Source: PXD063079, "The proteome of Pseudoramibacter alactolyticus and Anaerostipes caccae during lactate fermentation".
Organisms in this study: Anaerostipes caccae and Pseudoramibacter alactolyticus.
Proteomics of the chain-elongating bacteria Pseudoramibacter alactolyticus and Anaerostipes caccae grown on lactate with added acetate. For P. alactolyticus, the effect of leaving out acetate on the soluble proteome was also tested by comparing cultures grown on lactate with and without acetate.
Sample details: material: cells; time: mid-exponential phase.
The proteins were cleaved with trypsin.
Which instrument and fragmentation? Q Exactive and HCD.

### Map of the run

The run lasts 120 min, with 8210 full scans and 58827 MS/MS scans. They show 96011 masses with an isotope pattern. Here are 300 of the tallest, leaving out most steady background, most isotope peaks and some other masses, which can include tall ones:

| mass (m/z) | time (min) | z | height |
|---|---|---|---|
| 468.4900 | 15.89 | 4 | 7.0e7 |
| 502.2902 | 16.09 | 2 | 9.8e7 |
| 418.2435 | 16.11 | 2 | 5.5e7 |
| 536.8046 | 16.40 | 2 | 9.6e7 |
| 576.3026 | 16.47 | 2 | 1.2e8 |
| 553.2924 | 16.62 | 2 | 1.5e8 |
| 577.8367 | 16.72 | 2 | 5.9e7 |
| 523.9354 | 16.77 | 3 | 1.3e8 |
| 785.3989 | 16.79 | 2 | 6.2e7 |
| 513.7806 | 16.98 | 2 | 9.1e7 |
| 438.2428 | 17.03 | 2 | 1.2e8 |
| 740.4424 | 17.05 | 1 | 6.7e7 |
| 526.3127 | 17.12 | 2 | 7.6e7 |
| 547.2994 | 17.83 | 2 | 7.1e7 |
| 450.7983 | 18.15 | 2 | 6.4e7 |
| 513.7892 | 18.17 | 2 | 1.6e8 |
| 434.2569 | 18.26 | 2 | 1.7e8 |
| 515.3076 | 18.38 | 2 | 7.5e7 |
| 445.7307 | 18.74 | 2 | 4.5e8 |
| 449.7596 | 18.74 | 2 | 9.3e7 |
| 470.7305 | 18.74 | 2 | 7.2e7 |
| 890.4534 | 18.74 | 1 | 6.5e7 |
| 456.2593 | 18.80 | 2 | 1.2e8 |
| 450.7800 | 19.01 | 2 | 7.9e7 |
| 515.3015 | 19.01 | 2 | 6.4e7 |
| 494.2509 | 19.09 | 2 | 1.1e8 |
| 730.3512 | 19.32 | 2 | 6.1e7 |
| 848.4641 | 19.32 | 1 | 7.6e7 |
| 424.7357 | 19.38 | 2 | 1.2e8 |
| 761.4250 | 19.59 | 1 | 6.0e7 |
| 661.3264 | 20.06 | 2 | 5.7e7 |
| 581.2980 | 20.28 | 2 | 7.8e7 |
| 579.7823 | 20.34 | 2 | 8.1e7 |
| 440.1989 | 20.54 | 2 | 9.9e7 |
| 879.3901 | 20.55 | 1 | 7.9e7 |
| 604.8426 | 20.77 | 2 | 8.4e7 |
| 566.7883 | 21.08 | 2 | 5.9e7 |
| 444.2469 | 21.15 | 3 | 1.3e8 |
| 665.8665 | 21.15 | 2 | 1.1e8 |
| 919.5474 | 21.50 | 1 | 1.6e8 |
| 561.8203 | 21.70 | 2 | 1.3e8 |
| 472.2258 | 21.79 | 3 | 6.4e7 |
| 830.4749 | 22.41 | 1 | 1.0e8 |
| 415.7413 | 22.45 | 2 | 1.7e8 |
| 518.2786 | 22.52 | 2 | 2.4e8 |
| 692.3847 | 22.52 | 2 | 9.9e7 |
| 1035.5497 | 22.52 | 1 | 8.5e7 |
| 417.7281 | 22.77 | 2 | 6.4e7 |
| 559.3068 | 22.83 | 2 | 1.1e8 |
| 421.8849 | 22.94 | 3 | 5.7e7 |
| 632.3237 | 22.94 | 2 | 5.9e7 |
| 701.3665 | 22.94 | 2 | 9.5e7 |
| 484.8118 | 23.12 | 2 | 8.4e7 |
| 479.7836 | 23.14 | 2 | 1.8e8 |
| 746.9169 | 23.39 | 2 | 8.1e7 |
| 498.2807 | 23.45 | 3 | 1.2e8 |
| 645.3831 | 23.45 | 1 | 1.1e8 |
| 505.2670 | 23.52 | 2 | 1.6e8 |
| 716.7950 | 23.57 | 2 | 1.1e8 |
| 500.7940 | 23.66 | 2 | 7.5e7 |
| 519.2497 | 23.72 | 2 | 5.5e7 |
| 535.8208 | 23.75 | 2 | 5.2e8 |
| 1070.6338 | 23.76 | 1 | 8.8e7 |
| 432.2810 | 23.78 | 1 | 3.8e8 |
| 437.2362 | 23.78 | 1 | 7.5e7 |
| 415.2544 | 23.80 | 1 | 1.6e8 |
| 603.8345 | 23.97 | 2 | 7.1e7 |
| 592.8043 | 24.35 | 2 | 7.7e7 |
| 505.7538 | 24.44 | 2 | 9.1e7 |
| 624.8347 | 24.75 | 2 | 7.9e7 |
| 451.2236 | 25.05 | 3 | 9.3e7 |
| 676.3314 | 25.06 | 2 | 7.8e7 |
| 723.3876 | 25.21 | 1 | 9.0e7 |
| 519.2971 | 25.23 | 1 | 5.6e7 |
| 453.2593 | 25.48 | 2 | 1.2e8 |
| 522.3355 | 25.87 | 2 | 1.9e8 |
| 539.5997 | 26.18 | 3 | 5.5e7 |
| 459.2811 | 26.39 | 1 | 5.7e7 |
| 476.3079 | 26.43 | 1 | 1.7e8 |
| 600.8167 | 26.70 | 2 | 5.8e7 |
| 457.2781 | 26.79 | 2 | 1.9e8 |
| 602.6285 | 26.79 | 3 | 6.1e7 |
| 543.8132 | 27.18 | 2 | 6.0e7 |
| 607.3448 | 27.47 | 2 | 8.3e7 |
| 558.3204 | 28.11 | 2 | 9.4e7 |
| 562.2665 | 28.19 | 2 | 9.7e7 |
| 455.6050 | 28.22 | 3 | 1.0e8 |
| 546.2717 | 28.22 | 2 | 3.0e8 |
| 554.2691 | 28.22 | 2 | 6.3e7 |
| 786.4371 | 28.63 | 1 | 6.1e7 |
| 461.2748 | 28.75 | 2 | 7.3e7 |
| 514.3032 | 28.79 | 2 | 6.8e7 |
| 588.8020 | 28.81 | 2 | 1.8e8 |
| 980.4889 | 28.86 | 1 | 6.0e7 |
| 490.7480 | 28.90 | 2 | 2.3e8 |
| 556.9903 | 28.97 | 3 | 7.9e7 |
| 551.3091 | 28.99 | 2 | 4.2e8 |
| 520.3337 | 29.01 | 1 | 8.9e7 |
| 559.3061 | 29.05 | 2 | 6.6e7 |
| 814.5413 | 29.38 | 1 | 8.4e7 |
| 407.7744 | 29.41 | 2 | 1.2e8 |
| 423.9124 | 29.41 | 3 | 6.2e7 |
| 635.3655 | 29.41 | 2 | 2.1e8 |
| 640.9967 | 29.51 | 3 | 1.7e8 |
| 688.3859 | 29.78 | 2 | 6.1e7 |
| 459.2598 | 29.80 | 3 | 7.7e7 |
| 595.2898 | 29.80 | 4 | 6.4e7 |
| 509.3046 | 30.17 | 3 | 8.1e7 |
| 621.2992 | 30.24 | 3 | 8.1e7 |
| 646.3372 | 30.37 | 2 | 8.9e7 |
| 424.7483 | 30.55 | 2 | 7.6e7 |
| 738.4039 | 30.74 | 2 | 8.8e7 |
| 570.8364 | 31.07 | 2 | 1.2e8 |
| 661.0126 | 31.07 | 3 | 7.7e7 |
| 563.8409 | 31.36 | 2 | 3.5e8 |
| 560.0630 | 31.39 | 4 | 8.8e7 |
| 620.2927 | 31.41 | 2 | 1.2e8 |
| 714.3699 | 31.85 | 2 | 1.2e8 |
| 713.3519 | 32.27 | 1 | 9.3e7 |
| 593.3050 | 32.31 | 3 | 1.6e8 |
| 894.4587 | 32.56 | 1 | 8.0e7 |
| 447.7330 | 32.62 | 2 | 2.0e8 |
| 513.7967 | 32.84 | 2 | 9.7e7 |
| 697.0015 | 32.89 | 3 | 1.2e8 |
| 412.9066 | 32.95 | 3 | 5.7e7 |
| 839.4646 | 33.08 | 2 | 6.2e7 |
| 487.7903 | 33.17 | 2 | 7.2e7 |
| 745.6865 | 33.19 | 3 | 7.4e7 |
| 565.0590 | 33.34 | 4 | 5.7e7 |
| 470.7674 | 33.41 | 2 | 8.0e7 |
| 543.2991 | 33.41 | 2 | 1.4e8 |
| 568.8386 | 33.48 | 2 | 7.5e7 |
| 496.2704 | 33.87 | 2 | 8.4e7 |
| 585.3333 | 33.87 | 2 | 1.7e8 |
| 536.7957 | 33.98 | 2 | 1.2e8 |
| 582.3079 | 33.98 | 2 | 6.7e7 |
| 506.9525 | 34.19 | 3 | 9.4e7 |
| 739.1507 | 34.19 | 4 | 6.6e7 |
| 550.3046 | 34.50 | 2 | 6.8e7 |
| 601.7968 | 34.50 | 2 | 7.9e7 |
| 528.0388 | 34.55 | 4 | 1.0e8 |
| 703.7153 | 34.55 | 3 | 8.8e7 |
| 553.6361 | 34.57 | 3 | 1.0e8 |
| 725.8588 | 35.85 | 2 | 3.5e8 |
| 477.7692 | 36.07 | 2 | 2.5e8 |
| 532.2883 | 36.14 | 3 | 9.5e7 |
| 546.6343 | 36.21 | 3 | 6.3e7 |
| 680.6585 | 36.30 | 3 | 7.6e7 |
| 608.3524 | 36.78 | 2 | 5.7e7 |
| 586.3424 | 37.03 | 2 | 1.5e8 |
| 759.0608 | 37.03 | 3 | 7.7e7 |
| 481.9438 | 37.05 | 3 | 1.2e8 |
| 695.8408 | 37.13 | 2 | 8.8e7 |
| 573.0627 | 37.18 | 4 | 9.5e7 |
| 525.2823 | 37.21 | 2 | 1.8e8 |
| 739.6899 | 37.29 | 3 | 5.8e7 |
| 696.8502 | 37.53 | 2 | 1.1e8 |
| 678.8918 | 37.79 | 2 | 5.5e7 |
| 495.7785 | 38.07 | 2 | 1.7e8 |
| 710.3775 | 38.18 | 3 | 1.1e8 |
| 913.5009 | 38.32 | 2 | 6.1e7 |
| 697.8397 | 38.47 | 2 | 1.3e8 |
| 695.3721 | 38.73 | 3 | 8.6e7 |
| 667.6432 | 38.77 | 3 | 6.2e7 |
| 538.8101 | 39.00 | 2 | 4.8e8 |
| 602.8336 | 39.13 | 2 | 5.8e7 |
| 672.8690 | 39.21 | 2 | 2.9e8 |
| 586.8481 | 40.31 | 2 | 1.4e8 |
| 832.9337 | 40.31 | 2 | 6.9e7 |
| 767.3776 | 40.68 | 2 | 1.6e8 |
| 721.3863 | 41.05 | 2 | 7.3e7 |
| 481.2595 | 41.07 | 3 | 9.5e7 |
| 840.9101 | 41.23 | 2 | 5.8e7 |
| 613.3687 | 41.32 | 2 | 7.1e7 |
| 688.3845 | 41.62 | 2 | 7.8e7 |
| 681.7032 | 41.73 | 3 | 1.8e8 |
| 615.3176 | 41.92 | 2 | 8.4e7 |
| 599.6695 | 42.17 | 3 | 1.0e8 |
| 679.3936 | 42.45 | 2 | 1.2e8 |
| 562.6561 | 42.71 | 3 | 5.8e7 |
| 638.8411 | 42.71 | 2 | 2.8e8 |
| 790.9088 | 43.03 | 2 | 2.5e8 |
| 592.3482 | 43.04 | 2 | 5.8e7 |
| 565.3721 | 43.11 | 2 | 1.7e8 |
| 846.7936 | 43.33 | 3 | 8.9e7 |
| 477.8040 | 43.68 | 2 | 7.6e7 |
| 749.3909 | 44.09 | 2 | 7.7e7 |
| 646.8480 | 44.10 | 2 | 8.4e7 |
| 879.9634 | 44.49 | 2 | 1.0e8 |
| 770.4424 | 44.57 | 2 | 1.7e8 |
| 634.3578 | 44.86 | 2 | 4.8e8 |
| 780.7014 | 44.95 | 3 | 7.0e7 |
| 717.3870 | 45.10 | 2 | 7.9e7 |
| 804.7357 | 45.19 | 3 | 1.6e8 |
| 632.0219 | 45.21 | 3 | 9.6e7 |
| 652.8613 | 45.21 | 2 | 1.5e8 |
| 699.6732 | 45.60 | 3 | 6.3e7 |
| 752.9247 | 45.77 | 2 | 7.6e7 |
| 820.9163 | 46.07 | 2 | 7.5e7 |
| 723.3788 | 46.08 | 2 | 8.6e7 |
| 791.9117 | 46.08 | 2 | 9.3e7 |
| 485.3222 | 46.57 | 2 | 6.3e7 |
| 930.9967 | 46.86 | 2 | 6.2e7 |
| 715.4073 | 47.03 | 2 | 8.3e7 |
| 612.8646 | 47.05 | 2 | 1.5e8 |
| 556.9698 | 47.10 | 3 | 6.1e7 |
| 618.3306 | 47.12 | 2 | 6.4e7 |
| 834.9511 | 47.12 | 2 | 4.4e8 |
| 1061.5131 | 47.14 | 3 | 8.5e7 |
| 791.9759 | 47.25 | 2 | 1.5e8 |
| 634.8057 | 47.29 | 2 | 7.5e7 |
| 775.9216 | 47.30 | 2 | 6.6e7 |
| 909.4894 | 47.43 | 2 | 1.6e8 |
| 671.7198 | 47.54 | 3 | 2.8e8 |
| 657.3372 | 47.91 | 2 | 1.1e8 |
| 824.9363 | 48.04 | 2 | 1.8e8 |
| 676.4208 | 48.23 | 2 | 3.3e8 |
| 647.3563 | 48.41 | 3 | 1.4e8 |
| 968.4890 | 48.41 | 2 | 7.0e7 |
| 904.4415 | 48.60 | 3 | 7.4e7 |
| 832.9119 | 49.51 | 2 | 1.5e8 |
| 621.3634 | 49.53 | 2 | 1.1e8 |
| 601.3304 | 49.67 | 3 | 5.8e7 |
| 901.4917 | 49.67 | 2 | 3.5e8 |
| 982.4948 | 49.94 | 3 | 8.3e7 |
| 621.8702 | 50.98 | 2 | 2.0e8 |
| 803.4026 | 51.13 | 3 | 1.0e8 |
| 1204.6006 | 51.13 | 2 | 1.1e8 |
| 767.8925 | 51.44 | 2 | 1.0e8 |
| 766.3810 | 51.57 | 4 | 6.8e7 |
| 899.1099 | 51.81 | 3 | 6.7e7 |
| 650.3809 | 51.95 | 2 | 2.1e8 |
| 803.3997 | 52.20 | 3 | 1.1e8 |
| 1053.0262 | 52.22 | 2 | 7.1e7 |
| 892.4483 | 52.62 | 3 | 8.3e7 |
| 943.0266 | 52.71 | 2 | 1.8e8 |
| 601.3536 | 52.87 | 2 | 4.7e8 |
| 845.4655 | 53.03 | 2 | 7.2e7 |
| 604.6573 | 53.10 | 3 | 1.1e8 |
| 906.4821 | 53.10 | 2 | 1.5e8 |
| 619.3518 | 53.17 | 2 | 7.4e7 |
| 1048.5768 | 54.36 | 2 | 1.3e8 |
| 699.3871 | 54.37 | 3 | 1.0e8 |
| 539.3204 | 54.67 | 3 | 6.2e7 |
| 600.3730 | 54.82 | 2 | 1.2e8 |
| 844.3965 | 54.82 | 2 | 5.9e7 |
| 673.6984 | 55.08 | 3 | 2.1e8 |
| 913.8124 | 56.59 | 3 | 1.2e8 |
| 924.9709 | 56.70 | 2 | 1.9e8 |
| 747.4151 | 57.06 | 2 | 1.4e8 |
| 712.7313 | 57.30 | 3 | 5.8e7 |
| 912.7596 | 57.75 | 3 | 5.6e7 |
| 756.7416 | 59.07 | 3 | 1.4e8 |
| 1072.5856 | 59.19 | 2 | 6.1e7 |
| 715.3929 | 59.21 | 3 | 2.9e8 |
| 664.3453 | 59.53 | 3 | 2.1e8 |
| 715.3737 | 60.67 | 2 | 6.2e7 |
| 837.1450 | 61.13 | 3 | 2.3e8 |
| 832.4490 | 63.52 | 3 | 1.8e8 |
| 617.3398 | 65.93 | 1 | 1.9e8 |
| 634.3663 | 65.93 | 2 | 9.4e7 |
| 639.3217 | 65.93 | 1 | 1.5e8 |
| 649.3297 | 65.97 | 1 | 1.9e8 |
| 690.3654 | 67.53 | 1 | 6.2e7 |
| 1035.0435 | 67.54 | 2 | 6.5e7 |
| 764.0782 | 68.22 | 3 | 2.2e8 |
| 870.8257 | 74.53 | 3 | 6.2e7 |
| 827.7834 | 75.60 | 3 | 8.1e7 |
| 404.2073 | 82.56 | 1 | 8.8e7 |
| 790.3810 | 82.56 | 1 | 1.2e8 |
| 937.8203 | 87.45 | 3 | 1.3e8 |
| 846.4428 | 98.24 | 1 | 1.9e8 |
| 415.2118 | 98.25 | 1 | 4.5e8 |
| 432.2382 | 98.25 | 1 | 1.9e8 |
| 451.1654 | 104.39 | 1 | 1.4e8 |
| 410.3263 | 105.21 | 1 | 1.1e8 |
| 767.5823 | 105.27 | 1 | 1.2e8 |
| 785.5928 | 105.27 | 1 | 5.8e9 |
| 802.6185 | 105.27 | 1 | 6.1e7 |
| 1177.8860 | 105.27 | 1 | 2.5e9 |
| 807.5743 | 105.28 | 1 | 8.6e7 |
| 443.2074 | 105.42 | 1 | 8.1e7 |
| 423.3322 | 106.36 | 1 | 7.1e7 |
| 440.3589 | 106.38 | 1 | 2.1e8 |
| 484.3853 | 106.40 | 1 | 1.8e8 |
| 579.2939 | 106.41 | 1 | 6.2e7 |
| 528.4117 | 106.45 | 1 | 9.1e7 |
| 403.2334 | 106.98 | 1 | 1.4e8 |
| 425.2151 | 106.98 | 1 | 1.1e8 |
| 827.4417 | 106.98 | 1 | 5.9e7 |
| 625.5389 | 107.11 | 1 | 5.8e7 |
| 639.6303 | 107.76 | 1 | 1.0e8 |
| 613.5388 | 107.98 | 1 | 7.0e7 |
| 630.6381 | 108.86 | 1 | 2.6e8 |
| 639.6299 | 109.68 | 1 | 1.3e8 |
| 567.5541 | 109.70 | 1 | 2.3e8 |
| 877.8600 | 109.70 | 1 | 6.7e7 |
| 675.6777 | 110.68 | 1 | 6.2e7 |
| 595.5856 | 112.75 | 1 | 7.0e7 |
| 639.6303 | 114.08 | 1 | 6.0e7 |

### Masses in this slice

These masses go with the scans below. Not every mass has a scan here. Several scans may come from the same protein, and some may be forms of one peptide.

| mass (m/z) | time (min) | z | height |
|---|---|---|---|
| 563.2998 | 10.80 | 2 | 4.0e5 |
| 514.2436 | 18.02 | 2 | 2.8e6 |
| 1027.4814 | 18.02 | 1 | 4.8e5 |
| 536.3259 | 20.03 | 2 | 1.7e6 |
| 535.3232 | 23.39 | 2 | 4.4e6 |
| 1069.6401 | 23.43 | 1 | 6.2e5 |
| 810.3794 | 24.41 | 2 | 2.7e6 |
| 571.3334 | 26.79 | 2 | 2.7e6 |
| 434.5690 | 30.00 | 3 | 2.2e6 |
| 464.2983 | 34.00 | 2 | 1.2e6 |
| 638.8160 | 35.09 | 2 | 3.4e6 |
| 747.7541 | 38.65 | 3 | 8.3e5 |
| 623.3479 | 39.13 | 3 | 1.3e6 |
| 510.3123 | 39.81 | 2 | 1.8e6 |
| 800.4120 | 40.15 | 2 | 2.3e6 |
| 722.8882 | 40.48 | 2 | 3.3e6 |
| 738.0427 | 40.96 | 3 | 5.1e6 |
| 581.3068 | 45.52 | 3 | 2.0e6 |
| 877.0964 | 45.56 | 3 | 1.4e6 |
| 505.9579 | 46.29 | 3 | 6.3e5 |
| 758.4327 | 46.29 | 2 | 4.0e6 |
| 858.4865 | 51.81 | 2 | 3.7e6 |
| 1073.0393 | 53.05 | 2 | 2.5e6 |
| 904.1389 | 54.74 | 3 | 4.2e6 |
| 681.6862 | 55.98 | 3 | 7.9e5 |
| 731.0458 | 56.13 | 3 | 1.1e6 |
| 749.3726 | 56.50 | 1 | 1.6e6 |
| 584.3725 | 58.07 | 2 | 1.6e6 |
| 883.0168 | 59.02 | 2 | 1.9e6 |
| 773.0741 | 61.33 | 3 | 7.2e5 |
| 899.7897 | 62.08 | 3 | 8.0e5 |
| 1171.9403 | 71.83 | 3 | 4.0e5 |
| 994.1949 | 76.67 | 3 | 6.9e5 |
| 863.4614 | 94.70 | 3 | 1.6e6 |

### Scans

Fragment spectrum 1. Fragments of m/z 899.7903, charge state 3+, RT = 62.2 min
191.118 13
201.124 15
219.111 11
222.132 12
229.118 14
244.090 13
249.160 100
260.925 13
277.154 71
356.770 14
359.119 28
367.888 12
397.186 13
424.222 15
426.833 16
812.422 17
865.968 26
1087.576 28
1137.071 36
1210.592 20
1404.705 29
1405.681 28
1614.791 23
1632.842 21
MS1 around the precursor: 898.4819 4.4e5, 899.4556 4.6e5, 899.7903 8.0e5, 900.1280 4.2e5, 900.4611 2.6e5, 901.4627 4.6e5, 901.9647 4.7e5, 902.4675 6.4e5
Fragment annotation: y9 1087.58, y12 1404.71, y15++ 865.97, y20++ 1137.07, y21++ 1210.59, b2 277.15, b3 424.22, y14-NH3 1614.79, a2 249.16, FA-CO internal 191.12, VT internal 201.12, FA internal 219.11, DL internal 229.12, DQ internal 244.09, DQD internal 359.12
Proposed peptide: LYFADQDLVQVTTDHSFVEELVK as its M+1 isotope
P(correct): 60%
Competing matches: something unlisted 40%
From: Protein phosphatase 2C (ANACAC_02608, B0MG98, Anaerostipes caccae), if the peptide is right

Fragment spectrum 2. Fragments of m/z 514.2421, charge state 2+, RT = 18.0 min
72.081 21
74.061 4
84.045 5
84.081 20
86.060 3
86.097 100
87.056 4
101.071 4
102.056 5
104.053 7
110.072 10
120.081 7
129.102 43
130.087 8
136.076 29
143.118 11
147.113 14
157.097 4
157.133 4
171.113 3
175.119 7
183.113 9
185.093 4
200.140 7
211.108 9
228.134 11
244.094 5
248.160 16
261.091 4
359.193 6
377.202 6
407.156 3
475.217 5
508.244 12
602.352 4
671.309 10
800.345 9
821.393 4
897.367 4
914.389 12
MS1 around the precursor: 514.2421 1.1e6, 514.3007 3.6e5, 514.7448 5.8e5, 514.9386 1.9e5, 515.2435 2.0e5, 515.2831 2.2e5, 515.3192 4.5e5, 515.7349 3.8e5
Fragment annotation: y1 147.11, y2 248.16, y3 377.20, y4 508.24, y5 671.31, y6 800.35, y7 914.39, b2 228.13, y1-H2O 129.10, y1-NH3 130.09, y3-H2O 359.19, y7-NH3 897.37, b2-NH3 211.11, a2 200.14, NE internal 244.09, ME internal 261.09, NEY internal 407.16, T immonium 74.06, E-H2O immonium 84.05, K-NH3 immonium 84.08, L/I immonium 86.10, N immonium 87.06, E immonium 102.06, M immonium 104.05, Y immonium 136.08
Proposed peptide: LNEYMETK
P(correct): 99%
From: Hydrid cluster protein-associated redox disulfide domain protein (ANACAC_02152, B0MFQ3, Anaerostipes caccae)

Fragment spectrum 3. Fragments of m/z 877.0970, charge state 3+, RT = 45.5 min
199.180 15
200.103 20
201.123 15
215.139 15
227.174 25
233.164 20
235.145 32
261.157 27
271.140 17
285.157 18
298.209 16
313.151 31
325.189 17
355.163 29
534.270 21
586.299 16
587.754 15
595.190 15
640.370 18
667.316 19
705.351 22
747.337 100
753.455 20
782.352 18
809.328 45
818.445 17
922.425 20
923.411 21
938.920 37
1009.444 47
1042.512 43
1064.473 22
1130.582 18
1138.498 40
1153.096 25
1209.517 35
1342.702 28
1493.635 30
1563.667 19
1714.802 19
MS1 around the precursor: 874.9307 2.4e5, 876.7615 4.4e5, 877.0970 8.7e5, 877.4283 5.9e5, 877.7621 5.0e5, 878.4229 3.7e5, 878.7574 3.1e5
Fragment annotation: y2 261.16, y4 534.27, y6 809.33, y7 922.43, y8 1009.44, y9 1138.50, y10 1209.52, y13 1563.67, y13++ 782.35, b2 227.17, b3 298.21, b7 753.46, a2 199.18, AVN internal 285.16, PQS internal 313.15, EPQ internal 355.16
Proposed peptide: IIAVNLEPQSPEQAESLC(cam)DC(cam)LNK as its M+1 isotope
P(correct): 95%
From: Uncharacterized protein (ANACAC_01980, B0MEI5, Anaerostipes caccae)

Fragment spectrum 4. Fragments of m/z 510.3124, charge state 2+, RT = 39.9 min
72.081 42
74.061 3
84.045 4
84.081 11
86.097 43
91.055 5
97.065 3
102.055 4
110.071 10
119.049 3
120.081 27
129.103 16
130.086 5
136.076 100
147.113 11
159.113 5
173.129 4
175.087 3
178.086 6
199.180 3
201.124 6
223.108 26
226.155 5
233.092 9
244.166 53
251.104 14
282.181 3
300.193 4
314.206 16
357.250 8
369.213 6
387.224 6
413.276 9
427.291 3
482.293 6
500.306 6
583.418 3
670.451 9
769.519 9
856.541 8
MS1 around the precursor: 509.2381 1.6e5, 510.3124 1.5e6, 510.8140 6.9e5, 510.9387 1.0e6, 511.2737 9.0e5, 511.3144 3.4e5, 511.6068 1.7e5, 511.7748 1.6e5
Fragment annotation: y1 147.11, y2 244.17, y3 357.25, y5 583.42, y6 670.45, y7 769.52, b2 251.10, y1-H2O 129.10, y1-NH3 130.09, y2-H2O 226.16, b2-H2O 233.09, a2 223.11, SL-CO internal 173.13, SL internal 201.12, VSL-H2O internal 282.18, VSL internal 300.19, SLI internal 314.21, SVSL internal 387.22, VSLI internal 413.28, SLII internal 427.29, V immonium 72.08, K-NH3 immonium 84.08, L/I immonium 86.10, Y immonium 136.08
Proposed peptide: YSVSLIIPK
P(correct): 99%
From: DUF2815 family protein (ANACAC_00758, B0MB32, Anaerostipes caccae)

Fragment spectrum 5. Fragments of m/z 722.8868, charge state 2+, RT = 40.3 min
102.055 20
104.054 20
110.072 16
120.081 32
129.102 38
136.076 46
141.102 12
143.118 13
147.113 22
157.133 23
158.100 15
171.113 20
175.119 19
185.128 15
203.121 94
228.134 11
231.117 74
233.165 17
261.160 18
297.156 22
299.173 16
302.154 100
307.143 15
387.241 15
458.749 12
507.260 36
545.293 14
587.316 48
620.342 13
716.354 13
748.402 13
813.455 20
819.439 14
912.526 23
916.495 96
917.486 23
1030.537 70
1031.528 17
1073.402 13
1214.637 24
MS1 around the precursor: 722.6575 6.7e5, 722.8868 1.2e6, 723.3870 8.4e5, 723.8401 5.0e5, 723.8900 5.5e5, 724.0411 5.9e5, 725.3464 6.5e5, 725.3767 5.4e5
Fragment annotation: y1 147.11, y2 307.14, y4 507.26, y5 620.34, y6 748.40, y7 819.44, y8 916.50, y8++ 458.75, y9 1030.54, b2 231.12, b3 302.15, y1-H2O 129.10, a2 203.12, VA-CO internal 143.12, AI-CO internal 157.13, VA internal 171.11, AI internal 185.13, IN internal 228.13, PAQ internal 297.16, AIN internal 299.17, M immonium 104.05
Proposed peptide: MVAINPAQISLC(cam)K
P(correct): 99%
From: Deoxyribose-phosphate aldolase (deoC, B0MAE3, Anaerostipes caccae)

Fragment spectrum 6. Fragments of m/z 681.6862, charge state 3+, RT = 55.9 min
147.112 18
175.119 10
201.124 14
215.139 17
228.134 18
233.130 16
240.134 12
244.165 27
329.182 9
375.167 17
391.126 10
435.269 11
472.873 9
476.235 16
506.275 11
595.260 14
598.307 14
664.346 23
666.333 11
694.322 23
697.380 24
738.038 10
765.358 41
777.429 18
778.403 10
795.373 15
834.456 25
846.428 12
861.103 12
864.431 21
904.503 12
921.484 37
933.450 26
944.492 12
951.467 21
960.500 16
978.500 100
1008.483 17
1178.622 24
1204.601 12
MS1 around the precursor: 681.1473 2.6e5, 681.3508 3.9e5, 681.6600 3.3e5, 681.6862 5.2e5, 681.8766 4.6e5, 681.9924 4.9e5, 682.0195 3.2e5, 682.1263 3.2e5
Fragment annotation: y1 175.12, y3 435.27, y5 664.35, y6 777.43, y7 834.46, y8 921.48, y9 978.50, y11 1178.62, b5 595.26, b6 694.32, b7 765.36, b8 864.43, b9 951.47, b9++ 476.24, y9-H2O 960.50, b8-H2O 846.43, b9-H2O 933.45, b16-H2O++ 795.37, a6 666.33, SI internal 201.12, LN internal 228.13
Proposed peptide: KDM(ox)GFVAVSIGSGLNDIFR as its M+1 isotope
P(correct): 99%
From: DAK2 domain fusion protein YloV (ANACAC_00364, B0M9Z1, Anaerostipes caccae)

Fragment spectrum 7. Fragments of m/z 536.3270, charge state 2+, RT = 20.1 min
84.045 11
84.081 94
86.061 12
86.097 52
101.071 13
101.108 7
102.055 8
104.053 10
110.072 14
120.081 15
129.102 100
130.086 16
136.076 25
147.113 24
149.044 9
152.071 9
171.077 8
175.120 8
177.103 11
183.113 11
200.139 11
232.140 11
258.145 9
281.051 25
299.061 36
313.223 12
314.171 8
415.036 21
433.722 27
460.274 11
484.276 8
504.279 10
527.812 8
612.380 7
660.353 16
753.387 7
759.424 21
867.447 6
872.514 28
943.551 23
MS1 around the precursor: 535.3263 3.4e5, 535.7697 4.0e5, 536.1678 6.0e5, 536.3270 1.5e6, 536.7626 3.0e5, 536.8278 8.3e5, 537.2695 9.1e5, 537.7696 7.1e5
Fragment annotation: y1 147.11, y4 460.27, y6 660.35, y7 759.42, y8 872.51, y9 943.55, b2 200.14, b3 313.22, b6 612.38, y1-H2O 129.10, y1-NH3 130.09, y2-H2O 258.15, b2-NH3 183.11, a1 101.11, parent-NH3++ 527.81, AEI internal 314.17, E-H2O immonium 84.05, K-NH3 immonium 84.08, L/I immonium 86.10, E immonium 102.06
Proposed peptide: KAIVAEIAEK
P(correct): 99%
From: Large ribosomal subunit protein uL10 (rplJ, E6MHS9, Pseudoramibacter alactolyticus)

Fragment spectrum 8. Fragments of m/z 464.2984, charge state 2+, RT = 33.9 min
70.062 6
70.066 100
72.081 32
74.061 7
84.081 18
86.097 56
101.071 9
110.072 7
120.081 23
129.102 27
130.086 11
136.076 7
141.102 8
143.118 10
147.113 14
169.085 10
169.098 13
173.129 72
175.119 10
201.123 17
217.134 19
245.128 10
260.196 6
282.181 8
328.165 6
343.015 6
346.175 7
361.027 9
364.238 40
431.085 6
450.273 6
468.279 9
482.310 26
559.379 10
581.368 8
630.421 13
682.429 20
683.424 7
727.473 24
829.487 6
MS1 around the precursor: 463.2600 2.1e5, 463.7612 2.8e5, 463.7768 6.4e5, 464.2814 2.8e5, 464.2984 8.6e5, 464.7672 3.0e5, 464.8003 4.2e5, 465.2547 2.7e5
Fragment annotation: y1 147.11, y2 260.20, y5 559.38, y6 630.42, y7 727.47, y7++ 364.24, b2 201.12, y1-H2O 129.10, y1-NH3 130.09, a1 74.06, a2 173.13, PA-CO internal 141.10, PA internal 169.10, PAL internal 282.18, PALSV internal 468.28, PALSVL internal 581.37, P immonium 70.07, V immonium 72.08, K-NH3 immonium 84.08, L/I immonium 86.10
Proposed peptide: TVPALSVLK
P(correct): 99%
From: DUF2815 family protein (ANACAC_00758, B0MB32, Anaerostipes caccae)

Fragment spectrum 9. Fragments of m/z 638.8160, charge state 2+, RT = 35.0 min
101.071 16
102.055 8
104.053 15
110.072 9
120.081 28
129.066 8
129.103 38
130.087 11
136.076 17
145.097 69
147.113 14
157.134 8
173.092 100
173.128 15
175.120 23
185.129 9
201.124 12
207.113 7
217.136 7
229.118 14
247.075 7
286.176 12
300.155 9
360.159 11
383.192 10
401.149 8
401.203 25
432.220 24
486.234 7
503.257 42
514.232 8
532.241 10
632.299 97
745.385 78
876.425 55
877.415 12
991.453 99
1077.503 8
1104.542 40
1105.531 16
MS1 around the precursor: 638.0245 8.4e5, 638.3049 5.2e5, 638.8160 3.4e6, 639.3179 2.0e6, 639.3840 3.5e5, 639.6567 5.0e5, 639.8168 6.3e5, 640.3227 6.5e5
Fragment annotation: y1 175.12, y4 432.22, y5 503.26, y6 632.30, y7 745.39, y8 876.43, y9 991.45, y10 1104.54, b2 173.09, b3 286.18, b4 401.20, b5 532.24, y5-NH3 486.23, b4-H2O 383.19, b5-H2O 514.23, a2 145.10, AG-CO internal 101.07, AG internal 129.07, AL-CO internal 157.13, AL internal 185.13, LD-CO internal 201.12, LD internal 229.12, DM internal 247.08, ALD internal 300.16, LDM internal 360.16, E immonium 102.06, M immonium 104.05
Proposed peptide: TALDMIEAGAER
P(correct): 99%
From: Deoxyribose-phosphate aldolase (deoC, B0MAE3, Anaerostipes caccae)

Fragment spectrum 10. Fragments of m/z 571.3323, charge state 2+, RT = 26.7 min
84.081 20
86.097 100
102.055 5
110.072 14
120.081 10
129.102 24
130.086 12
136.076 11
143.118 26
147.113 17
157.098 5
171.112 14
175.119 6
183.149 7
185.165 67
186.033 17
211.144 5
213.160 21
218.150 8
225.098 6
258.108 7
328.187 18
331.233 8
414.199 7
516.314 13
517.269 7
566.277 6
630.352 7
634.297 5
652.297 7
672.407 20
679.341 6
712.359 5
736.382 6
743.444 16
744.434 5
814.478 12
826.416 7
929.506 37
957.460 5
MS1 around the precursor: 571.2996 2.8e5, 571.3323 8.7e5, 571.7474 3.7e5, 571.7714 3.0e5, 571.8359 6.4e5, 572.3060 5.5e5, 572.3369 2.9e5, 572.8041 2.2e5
Fragment annotation: y1 147.11, y2 218.15, y3 331.23, y5 516.31, y7 672.41, y8 743.44, y9 814.48, y10 929.51, b2 213.16, b3 328.19, y1-H2O 129.10, y1-NH3 130.09, a2 185.17, GV internal 157.10, DAA internal 258.11, K-NH3 immonium 84.08, L/I immonium 86.10
Proposed peptide: VIDAAGVGQLAK
P(correct): 99%
From: Large ribosomal subunit protein uL10 (rplJ, E6MHS9, Pseudoramibacter alactolyticus)

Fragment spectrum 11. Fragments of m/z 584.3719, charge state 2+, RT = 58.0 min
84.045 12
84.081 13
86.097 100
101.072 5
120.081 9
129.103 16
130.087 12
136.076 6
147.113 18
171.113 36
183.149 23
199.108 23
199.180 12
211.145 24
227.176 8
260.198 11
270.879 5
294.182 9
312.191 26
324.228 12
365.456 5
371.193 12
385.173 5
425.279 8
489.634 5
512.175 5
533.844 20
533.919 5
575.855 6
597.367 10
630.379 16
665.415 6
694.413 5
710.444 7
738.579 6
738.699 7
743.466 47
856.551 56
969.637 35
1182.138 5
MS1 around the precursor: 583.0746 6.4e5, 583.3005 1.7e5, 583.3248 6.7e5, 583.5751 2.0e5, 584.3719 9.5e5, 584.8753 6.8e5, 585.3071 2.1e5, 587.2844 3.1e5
Fragment annotation: y1 147.11, y2 260.20, y5 630.38, y6 743.47, y7 856.55, y8 969.64, y9++ 533.84, b2 199.11, b3 312.19, b4 425.28, y1-H2O 129.10, y1-NH3 130.09, b3-H2O 294.18, a2 171.11, parent-NH3++ 575.86, PL-CO internal 183.15, LL-CO internal 199.18, PL internal 211.15, LL internal 227.18, PLL internal 324.23, IEQ internal 371.19, PLLIEQ internal 694.41, E-H2O immonium 84.05, K-NH3 immonium 84.08, L/I immonium 86.10, Q immonium 101.07
Proposed peptide: TPLLIEQLLK
P(correct): 99%
From: Acetyltransferase, GNAT family (ANACAC_03730, B0MJB8, Anaerostipes caccae)

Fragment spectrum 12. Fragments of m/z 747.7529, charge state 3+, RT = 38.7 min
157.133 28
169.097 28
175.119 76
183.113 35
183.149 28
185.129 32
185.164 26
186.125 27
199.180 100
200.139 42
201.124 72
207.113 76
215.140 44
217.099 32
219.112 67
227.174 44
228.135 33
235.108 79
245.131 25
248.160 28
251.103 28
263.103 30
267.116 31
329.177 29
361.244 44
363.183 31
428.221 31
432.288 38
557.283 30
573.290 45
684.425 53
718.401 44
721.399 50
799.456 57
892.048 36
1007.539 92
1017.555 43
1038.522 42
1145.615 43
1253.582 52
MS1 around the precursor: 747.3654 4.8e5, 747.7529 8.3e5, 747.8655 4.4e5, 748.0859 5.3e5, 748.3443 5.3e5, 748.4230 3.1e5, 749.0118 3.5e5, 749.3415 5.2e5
Fragment annotation: y3 361.24, y6 718.40, y9 1017.56, y10 1145.62, y13++ 721.40, y18++ 1007.54, b2 227.17, b6 684.43, b7 799.46, a2 199.18
Proposed peptide: IITDKIDPAKQDALVEETLK as its M+1 isotope
P(correct): 90%
From: ATP synthase subunit b (atpF, B0MFM9, Anaerostipes caccae)

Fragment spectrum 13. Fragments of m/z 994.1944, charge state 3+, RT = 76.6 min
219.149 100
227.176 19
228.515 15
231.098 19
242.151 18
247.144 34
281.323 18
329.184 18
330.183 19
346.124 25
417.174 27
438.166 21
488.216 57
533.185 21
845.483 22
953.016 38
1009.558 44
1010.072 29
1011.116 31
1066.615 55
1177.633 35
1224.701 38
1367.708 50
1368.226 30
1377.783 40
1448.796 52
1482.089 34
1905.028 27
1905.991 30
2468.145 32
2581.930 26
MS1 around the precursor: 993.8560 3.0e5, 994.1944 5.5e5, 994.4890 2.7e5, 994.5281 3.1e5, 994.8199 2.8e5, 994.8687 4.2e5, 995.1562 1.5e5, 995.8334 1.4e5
Fragment annotation: y10 1177.63, y13 1448.80, y15++ 845.48, y17 1905.03, y17++ 953.02, y18++ 1009.56, b2 247.14, b3-H2O 330.18, a2 219.15, LI internal 227.18, TE internal 231.10, QL internal 242.15, IQS internal 329.18, TED internal 346.12
Proposed peptide: FVTEDEQLIQSLQASIAEKEIAEFLK as its M+1 isotope
P(correct): 85%
Competing matches: FVTEDEQ(deam)LIQSLQASIAEKEIAEFLK 5%
Either deamidation, or the instrument picked a heavier isotope.
From: Transcriptional regulator, GntR family (ANACAC_00925, B0MBY2, Anaerostipes caccae)

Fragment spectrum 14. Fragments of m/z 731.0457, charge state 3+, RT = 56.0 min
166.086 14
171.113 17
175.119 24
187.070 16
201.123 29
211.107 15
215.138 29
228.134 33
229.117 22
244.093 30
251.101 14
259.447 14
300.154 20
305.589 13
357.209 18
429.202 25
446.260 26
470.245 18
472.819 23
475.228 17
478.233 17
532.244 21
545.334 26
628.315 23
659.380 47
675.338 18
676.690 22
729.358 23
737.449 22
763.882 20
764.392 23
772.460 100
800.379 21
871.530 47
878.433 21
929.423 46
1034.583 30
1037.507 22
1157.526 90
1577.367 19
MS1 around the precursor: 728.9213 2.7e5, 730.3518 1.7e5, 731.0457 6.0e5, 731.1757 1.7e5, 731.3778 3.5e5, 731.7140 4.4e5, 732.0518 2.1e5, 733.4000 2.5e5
Fragment annotation: y4 446.26, y5 545.33, y6 659.38, y7 772.46, y8 871.53, y9 1034.58, b2 187.07, b3 300.15, b4 429.20, b8 800.38, b9 929.42, b11 1157.53, y3-H2O 357.21, VA internal 171.11, ID-CO internal 201.12, IN internal 228.13, ID internal 229.12, GAD internal 244.09
Proposed peptide: DAIEKGADEIDYVINVAEVK
P(correct): 99%
From: Deoxyribose-phosphate aldolase (deoC, B0MAE3, Anaerostipes caccae)

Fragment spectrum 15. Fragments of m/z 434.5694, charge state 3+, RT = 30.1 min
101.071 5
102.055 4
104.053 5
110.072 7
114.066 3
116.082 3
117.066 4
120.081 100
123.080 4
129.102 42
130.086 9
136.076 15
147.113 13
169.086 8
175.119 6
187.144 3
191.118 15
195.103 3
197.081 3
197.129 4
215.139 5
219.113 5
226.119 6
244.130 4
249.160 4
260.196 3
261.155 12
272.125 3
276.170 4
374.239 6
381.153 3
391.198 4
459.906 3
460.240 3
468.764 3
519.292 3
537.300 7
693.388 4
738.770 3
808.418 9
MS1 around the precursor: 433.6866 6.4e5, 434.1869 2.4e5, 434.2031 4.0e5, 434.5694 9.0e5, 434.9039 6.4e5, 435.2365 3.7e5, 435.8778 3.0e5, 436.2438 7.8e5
Fragment annotation: y1 147.11, y2 261.16, y3 374.24, y4 537.30, y6 693.39, y7 808.42, y8++ 468.76, b2 219.11, y1-H2O 129.10, y1-NH3 130.09, y2-NH3 244.13, y4-H2O 519.29, y8-NH3++ 460.24, a2 191.12, DGV internal 272.13, FK internal 276.17, FKD internal 391.20, F immonium 120.08, Y immonium 136.08
Proposed peptide: FAFKDGVYINK
P(correct): 99%
From: Uncharacterized protein (ANACAC_01980, B0MEI5, Anaerostipes caccae)

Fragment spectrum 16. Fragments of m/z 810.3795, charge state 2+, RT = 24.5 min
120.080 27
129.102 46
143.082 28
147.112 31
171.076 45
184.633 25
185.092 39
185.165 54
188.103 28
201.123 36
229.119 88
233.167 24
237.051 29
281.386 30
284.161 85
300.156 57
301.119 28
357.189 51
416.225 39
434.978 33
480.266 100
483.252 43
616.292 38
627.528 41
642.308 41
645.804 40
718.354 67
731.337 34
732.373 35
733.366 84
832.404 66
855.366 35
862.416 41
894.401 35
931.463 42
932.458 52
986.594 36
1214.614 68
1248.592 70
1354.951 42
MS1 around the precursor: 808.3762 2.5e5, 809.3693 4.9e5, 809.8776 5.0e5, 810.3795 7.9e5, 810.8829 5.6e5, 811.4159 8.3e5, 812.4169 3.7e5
Fragment annotation: y1 147.11, y6 718.35, y7 832.40, y8 931.46, b2 229.12, b3 300.16, y1-H2O 129.10, y11-H2O++ 616.29, a2 201.12
Proposed peptide: DLAAC(cam)ASVNPNTMQK
P(correct): 90%
From: Transcriptional regulator, GntR family (ANACAC_00925, B0MBY2, Anaerostipes caccae)

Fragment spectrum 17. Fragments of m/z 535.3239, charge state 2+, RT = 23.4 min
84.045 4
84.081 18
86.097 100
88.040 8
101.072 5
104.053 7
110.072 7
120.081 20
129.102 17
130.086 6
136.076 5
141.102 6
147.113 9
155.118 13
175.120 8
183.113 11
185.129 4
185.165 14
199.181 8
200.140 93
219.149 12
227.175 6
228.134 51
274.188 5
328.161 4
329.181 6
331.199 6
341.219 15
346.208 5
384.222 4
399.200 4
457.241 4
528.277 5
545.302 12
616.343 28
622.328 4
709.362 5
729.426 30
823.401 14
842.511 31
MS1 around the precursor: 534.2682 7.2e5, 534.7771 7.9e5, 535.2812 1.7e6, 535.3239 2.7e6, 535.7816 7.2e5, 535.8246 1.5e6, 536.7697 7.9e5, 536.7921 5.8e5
Fragment annotation: y1 147.11, y3 346.21, y5 545.30, y6 616.34, y7 729.43, y8 842.51, b2 228.13, b3 341.22, y1-H2O 129.10, y1-NH3 130.09, y3-NH3 329.18, y4-NH3 457.24, y5-NH3 528.28, a2 200.14, LA internal 185.13, II-CO internal 199.18, II internal 227.18, AQQ internal 328.16, LAAQ internal 384.22, AAQQ internal 399.20, Q-NH3 immonium 84.05, K-NH3 immonium 84.08, L/I immonium 86.10, Q immonium 101.07
Proposed peptide: NIILAAQQAK
P(correct): 99%
From: DAK2 domain fusion protein YloV (ANACAC_00364, B0M9Z1, Anaerostipes caccae)

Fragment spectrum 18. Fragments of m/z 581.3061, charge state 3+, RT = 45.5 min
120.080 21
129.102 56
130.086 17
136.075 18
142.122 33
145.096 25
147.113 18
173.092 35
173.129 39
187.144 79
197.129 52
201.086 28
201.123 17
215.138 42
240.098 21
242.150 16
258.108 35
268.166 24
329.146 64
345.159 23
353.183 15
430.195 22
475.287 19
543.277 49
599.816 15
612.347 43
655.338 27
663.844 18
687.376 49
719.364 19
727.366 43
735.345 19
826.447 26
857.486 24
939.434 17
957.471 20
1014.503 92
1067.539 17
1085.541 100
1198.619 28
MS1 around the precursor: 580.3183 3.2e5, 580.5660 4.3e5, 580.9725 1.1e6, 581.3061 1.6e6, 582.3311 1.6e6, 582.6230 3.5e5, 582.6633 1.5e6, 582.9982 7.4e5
Fragment annotation: y1 147.11, y4 475.29, y5 612.35, y6 727.37, y7 826.45, y9 1014.50, y10 1085.54, y11 1198.62, y11++ 599.82, y12++ 663.84, b2 215.14, b5 543.28, y1-H2O 129.10, y1-NH3 130.09, y10-H2O 1067.54, y13-H2O++ 719.36, b2-H2O 197.13, b3-H2O 268.17, a2 187.14, TA-CO internal 145.10, TA internal 173.09, AE internal 201.09, EQ-H2O internal 240.10, QL internal 242.15, EQ internal 258.11, AEQ internal 329.15, TAEQ internal 430.20
Proposed peptide: ITAEQLAGMVDHTNLK as its M+1 isotope
P(correct): 99%
From: Deoxyribose-phosphate aldolase (deoC, B0MAE3, Anaerostipes caccae)

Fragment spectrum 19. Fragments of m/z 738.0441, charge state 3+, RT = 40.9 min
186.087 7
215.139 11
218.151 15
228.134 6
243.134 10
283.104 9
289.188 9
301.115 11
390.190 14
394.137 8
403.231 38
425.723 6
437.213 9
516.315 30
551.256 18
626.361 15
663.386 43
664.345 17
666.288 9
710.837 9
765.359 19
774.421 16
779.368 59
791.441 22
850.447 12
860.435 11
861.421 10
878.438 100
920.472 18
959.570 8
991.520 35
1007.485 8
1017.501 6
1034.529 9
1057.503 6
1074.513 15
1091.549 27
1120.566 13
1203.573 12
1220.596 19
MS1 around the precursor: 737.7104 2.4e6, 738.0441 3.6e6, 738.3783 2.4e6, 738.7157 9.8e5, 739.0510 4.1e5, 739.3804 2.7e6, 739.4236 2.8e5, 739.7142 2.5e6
Fragment annotation: none
Proposed peptide: unidentified

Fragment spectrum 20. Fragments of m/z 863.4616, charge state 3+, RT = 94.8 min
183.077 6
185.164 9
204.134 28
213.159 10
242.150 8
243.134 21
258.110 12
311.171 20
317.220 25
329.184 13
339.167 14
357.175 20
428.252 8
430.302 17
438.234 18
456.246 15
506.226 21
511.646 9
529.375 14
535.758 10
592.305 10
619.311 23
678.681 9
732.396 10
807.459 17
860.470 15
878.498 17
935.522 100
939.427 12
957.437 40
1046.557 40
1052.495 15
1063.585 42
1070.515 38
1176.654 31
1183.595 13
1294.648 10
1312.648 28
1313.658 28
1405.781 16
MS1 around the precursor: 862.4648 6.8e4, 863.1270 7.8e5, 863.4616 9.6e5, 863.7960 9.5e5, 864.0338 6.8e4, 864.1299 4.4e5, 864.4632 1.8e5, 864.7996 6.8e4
Fragment annotation: y2 204.13, y3 317.22, y4 430.30, y5 529.38, y7 807.46, y8 878.50, y9 935.52, y10 1063.59, y11 1176.65, b3 258.11, b4 357.18, b5 456.25, b11 957.44, b12 1070.52, b13 1183.60, b14 1312.65, y10-NH3 1046.56, b2-H2O 183.08, b4-H2O 339.17, b5-H2O 438.23, b11-H2O 939.43, b12-H2O 1052.50, b14-H2O 1294.65, a4 329.18, a5 428.25, VL-CO internal 185.16, VL internal 213.16, LQ internal 242.15, LE internal 243.13, b14 isotope 1313.66
Proposed peptide: EAGVVDSGGQGLLEVLQGAYDVLLGK as its M+1 isotope
P(correct): 99%
From: DAK2 domain fusion protein YloV (ANACAC_00364, B0M9Z1, Anaerostipes caccae)

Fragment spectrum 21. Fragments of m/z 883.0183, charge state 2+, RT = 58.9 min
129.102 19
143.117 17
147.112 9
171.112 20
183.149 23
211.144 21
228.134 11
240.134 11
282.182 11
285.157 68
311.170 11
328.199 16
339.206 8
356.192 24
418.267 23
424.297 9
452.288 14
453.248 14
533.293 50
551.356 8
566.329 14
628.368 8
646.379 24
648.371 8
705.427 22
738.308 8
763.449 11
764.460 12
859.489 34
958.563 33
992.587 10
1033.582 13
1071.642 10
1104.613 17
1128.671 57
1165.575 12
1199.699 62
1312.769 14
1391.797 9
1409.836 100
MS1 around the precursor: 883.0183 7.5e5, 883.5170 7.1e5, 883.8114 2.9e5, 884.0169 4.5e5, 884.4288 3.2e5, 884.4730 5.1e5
Fragment annotation: y1 147.11, y4 418.27, y5 533.29, y6 646.38, y8 859.49, y9 958.56, y10 1071.64, y11 1128.67, y12 1199.70, y13 1312.77, y14 1409.84, y14++ 705.43, b2 171.11, b3 285.16, b4 356.19, b5 453.25, b6 566.33, y1-H2O 129.10, y6-H2O 628.37, a2 143.12, a4 328.20, PI-CO internal 183.15, PI internal 211.14, LN internal 228.13, API internal 282.18, PIAGL internal 452.29, PIAGLV internal 551.36
Proposed peptide: GLNAPIAGLVNVLN(deam)GTIK
P(correct): 99%
From: Large ribosomal subunit protein uL10 (rplJ, E6MHS9, Pseudoramibacter alactolyticus)

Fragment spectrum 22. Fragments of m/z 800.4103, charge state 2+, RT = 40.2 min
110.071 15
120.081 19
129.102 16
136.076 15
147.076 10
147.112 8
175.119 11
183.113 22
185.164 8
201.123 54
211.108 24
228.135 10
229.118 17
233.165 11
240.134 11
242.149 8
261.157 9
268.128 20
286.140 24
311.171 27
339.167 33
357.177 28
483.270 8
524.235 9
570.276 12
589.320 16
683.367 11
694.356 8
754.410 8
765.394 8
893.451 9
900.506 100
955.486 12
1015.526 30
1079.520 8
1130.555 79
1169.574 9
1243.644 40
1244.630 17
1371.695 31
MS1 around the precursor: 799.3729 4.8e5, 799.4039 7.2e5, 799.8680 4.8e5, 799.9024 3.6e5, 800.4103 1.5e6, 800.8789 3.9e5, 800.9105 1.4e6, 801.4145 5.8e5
Fragment annotation: y1 147.11, y5 589.32, y8 900.51, y9 1015.53, y10 1130.56, y11 1243.64, y13 1371.70, b2 229.12, b3 286.14, b4 357.18, y1-H2O 129.10, b2-H2O 211.11, b3-H2O 268.13, b4-H2O 339.17, a2 201.12, VGA internal 228.14, GAI internal 242.15, PTIEE internal 570.28
Proposed peptide: EVGAIDDPTIEELAK
P(correct): 99%
From: DAK2 domain fusion protein YloV (ANACAC_00364, B0M9Z1, Anaerostipes caccae)

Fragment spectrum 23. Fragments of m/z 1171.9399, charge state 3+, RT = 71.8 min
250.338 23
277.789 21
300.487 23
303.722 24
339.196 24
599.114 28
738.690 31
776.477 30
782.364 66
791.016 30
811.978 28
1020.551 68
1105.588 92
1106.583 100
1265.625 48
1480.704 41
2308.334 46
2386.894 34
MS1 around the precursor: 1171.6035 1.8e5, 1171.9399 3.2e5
Fragment annotation: y6 782.36, y9 1105.59, y10 1265.63, y12 1480.70, b10 1020.55, y9 isotope 1106.58
Proposed peptide: GTALIHQADLPQLGNLELFSQC(cam)PLIDLDTYR as its M+2 isotope
P(correct): 55%
Competing matches: something unlisted 45%
From: Dehydratase medium subunit (HMP0721_1964, E6MIX9, Pseudoramibacter alactolyticus), if the peptide is right

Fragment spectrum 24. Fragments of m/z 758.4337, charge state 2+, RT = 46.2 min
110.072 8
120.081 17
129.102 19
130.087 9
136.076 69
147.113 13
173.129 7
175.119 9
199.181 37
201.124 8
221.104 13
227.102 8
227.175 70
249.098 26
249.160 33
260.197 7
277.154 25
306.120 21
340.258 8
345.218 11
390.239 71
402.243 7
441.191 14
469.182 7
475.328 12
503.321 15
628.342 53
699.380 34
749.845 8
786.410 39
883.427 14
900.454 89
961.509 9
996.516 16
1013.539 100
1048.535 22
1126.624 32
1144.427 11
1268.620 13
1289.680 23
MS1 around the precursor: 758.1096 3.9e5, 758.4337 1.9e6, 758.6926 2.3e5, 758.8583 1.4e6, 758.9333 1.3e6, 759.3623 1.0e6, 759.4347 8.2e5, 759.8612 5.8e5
Fragment annotation: y1 175.12, y3 402.24, y5 628.34, y6 699.38, y7 786.41, y8 900.45, y9 1013.54, y10 1126.62, y11 1289.68, b2 227.18, b3 390.24, b4 503.32, y8-NH3 883.43, y9-NH3 996.52, a2 199.18, a4 475.33, PE internal 227.10, LY-CO internal 249.16, LY internal 277.15, Y immonium 136.08
Proposed peptide: LLYILNSAPENLR
P(correct): 99%
From: Uncharacterized protein (ANACAC_01980, B0MEI5, Anaerostipes caccae)

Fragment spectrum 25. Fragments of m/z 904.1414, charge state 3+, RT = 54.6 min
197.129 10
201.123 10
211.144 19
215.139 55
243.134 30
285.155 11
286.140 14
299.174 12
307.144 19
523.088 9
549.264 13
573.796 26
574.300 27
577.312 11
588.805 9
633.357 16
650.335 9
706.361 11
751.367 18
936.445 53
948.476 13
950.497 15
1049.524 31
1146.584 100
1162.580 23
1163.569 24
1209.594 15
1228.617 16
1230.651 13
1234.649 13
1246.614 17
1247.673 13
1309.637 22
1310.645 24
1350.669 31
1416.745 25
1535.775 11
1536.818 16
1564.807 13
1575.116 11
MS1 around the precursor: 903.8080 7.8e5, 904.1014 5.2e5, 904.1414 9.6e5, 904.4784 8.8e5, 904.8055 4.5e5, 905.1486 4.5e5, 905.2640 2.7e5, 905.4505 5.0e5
Fragment annotation: y2 307.14, y4 549.26, y6 751.37, y8 936.45, y9 1049.52, y10 1146.58, y10++ 573.80, y12 1350.67, b2 243.13, b9 948.48, b15 1416.75, b13-H2O 1228.62, a2 215.14, PV internal 197.13, PL internal 211.14, LDG internal 286.14, LGQ internal 299.17, y10++ isotope 574.30
Proposed peptide: ELLDGSPVHVGAAIGFPLGQTTLEC(cam)K as its M+1 isotope
P(correct): 90%
From: Deoxyribose-phosphate aldolase (deoC, B0MAE3, Anaerostipes caccae)

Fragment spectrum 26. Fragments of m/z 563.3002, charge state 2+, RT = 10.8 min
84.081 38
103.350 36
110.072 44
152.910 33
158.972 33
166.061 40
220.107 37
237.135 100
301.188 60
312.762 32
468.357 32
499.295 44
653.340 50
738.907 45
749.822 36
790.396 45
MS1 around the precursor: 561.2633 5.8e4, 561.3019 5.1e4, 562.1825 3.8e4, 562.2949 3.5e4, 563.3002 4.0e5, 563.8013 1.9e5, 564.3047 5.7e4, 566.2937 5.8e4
Fragment annotation: y3 301.19, y6 653.34, y7 790.40, b2 237.14, K-NH3 immonium 84.08, H immonium 110.07
Proposed peptide: VHVHTNHPGK
P(correct): 90%
From: DAK2 domain fusion protein YloV (ANACAC_00364, B0M9Z1, Anaerostipes caccae)

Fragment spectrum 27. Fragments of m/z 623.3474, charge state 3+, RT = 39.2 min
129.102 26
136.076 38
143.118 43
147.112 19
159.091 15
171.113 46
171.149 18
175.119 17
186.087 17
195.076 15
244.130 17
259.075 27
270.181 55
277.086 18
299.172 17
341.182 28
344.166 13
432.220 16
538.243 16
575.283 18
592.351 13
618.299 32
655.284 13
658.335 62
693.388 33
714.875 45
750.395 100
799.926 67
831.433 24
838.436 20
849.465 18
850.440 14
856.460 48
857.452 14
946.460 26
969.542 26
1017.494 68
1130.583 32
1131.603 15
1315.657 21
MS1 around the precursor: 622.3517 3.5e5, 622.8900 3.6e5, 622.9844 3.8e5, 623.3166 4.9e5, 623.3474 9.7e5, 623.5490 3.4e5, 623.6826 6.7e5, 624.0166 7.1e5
Fragment annotation: y5 575.28, y7 831.43, y8 946.46, y9 1017.49, y10 1130.58, y12 1315.66, y12++ 658.34, y13++ 714.88, y14++ 750.40, y15++ 799.93, y16++ 849.47, b2 171.11, b3 270.18, a2 143.12, GQ internal 186.09, LGQ internal 299.17
Proposed peptide: GLVVALGQIADQKREEAA
P(correct): 99%
From: Large ribosomal subunit protein uL10 (rplJ, E6MHS9, Pseudoramibacter alactolyticus)

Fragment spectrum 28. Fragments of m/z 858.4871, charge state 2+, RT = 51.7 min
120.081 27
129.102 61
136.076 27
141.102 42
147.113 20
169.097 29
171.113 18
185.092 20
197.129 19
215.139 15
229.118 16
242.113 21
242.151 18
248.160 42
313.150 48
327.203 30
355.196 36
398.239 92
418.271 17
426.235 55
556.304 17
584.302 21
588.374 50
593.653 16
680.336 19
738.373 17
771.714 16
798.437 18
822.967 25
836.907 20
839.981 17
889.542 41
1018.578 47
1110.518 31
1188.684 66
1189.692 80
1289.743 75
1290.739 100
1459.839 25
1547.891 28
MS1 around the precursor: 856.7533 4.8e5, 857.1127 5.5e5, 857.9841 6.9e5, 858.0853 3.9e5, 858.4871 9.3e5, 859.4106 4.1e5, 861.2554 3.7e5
Fragment annotation: none
Proposed peptide: unidentified

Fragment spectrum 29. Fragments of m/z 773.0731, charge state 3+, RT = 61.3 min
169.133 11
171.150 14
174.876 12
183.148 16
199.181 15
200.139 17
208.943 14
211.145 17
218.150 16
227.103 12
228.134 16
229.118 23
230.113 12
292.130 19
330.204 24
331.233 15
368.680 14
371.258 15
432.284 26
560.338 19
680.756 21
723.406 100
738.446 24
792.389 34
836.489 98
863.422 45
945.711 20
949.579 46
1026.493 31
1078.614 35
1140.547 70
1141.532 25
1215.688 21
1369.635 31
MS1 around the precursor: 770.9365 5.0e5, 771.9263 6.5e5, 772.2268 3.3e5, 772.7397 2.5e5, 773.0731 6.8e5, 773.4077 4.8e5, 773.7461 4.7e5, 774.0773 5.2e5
Fragment annotation: y2 218.15, y3 331.23, y4 432.28, y5 560.34, y6 723.41, y7 836.49, y8 949.58, y9 1078.61, b7 792.39, b8 863.42, b9 1026.49, b11 1140.55, y2-H2O 200.14, b2-NH3 227.10, LN internal 228.13, VE internal 229.12, QT internal 230.11, YQ internal 292.13
Proposed peptide: DKLNSAYAYGGVELLYQTIAK
P(correct): 99%
From: Cell envelope-like function transcriptional attenuator common domain protein (ANACAC_01417, B0MCX5, Anaerostipes caccae)

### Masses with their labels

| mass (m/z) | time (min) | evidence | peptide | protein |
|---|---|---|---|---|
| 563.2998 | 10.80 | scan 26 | VHVHTNHPGK | DAK2 domain fusion protein YloV (B0M9Z1) |
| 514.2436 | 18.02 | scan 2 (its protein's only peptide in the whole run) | LNEYMETK | Hydrid cluster protein-associated redox disulfide domain protein (B0MFQ3) (rests on one peptide) |
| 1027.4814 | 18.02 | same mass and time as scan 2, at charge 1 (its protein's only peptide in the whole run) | LNEYMETK | Hydrid cluster protein-associated redox disulfide domain protein (B0MFQ3) (rests on one peptide) |
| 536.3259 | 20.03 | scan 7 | KAIVAEIAEK | rplJ |
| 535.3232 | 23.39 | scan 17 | NIILAAQQAK | DAK2 domain fusion protein YloV (B0M9Z1) |
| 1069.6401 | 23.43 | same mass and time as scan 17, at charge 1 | NIILAAQQAK | DAK2 domain fusion protein YloV (B0M9Z1) |
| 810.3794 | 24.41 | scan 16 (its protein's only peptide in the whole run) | DLAAC(cam)ASVNPNTMQK | Transcriptional regulator, GntR family (B0MBY2) (rests on one peptide) |
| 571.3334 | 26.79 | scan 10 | VIDAAGVGQLAK | rplJ |
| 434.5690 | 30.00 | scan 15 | FAFKDGVYINK | Uncharacterized protein (B0MEI5) |
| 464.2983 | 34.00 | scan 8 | TVPALSVLK | DUF2815 family protein (B0MB32) |
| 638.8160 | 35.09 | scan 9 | TALDMIEAGAER | deoC |
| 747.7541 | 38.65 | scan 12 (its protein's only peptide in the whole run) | IITDKIDPAKQDALVEETLK as its M+1 isotope | atpF (rests on one peptide) |
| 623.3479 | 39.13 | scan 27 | GLVVALGQIADQKREEAA | rplJ |
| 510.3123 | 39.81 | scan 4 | YSVSLIIPK | DUF2815 family protein (B0MB32) |
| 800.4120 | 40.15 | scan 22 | EVGAIDDPTIEELAK | DAK2 domain fusion protein YloV (B0M9Z1) |
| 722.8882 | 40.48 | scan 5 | MVAINPAQISLC(cam)K | deoC |
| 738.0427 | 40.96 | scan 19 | unassigned | - |
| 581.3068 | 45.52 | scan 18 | ITAEQLAGMVDHTNLK as its M+1 isotope | deoC |
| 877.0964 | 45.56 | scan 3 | IIAVNLEPQSPEQAESLC(cam)DC(cam)LNK as its M+1 isotope | Uncharacterized protein (B0MEI5) |
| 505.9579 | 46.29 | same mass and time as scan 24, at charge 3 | LLYILNSAPENLR | Uncharacterized protein (B0MEI5) |
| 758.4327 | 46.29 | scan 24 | LLYILNSAPENLR | Uncharacterized protein (B0MEI5) |
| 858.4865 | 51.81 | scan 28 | unassigned | - |
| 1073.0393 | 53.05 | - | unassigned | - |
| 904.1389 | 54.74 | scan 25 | ELLDGSPVHVGAAIGFPLGQTTLEC(cam)K as its M+1 isotope | deoC |
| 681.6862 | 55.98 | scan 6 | KDM(ox)GFVAVSIGSGLNDIFR as its M+1 isotope | DAK2 domain fusion protein YloV (B0M9Z1) |
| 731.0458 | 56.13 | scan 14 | DAIEKGADEIDYVINVAEVK | deoC |
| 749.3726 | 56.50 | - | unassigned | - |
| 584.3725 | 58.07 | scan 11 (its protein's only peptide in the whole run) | TPLLIEQLLK | Acetyltransferase, GNAT family (B0MJB8) (rests on one peptide) |
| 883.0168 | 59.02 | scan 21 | GLNAPIAGLVNVLN(deam)GTIK | rplJ |
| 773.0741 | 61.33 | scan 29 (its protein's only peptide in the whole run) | DKLNSAYAYGGVELLYQTIAK | Cell envelope-like function transcriptional attenuator common domain protein (B0MCX5) (rests on one peptide) |
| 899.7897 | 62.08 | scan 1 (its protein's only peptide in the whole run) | LYFADQDLVQVTTDHSFVEELVK as its M+1 isotope (uncertain) | Protein phosphatase 2C (B0MG98), if the peptide is right (rests on one peptide) |
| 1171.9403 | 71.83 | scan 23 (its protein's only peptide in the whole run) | GTALIHQADLPQLGNLELFSQC(cam)PLIDLDTYR as its M+2 isotope (uncertain) | Dehydratase medium subunit (E6MIX9), if the peptide is right (rests on one peptide) |
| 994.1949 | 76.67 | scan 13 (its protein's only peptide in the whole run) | FVTEDEQLIQSLQASIAEKEIAEFLK as its M+1 isotope | Transcriptional regulator, GntR family (B0MBY2) (rests on one peptide) |
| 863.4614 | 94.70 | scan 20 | EAGVVDSGGQGLLEVLQGAYDVLLGK as its M+1 isotope | DAK2 domain fusion protein YloV (B0M9Z1) |

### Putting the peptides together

- Scans 3, 15 and 24: 3 peptides of Uncharacterized protein (ANACAC_01980, B0MEI5, Anaerostipes caccae). These scans cover residues 7-17 and 94-129 of its 267 residues.
- Scans 4 and 8: 2 peptides of DUF2815 family protein (ANACAC_00758, B0MB32, Anaerostipes caccae). These scans cover residues 36-44 and 74-82 of its 187 residues.
- Scans 5, 9, 14, 18 and 25: 5 peptides of Deoxyribose-phosphate aldolase (deoC, B0MAE3, Anaerostipes caccae). These scans cover residues 8-23, 45-83, 89-108 and 202-213 of its 228 residues.
- Scans 6, 17, 20, 22 and 26: 5 peptides of DAK2 domain fusion protein YloV (ANACAC_00364, B0M9Z1, Anaerostipes caccae). These scans cover residues 54-68, 179-204, 277-286, 328-346 and 387-396 of its 546 residues.
- Scans 7, 10, 21 and 27: 4 peptides of Large ribosomal subunit protein uL10 (rplJ, E6MHS9, Pseudoramibacter alactolyticus). These scans cover residues 8-17, 116-127 and 141-176 of its 176 residues.
- Scans 13 and 16: 2 peptides of Transcriptional regulator, GntR family (ANACAC_00925, B0MBY2, Anaerostipes caccae). These scans cover residues 39-53 and 73-98 of its 115 residues.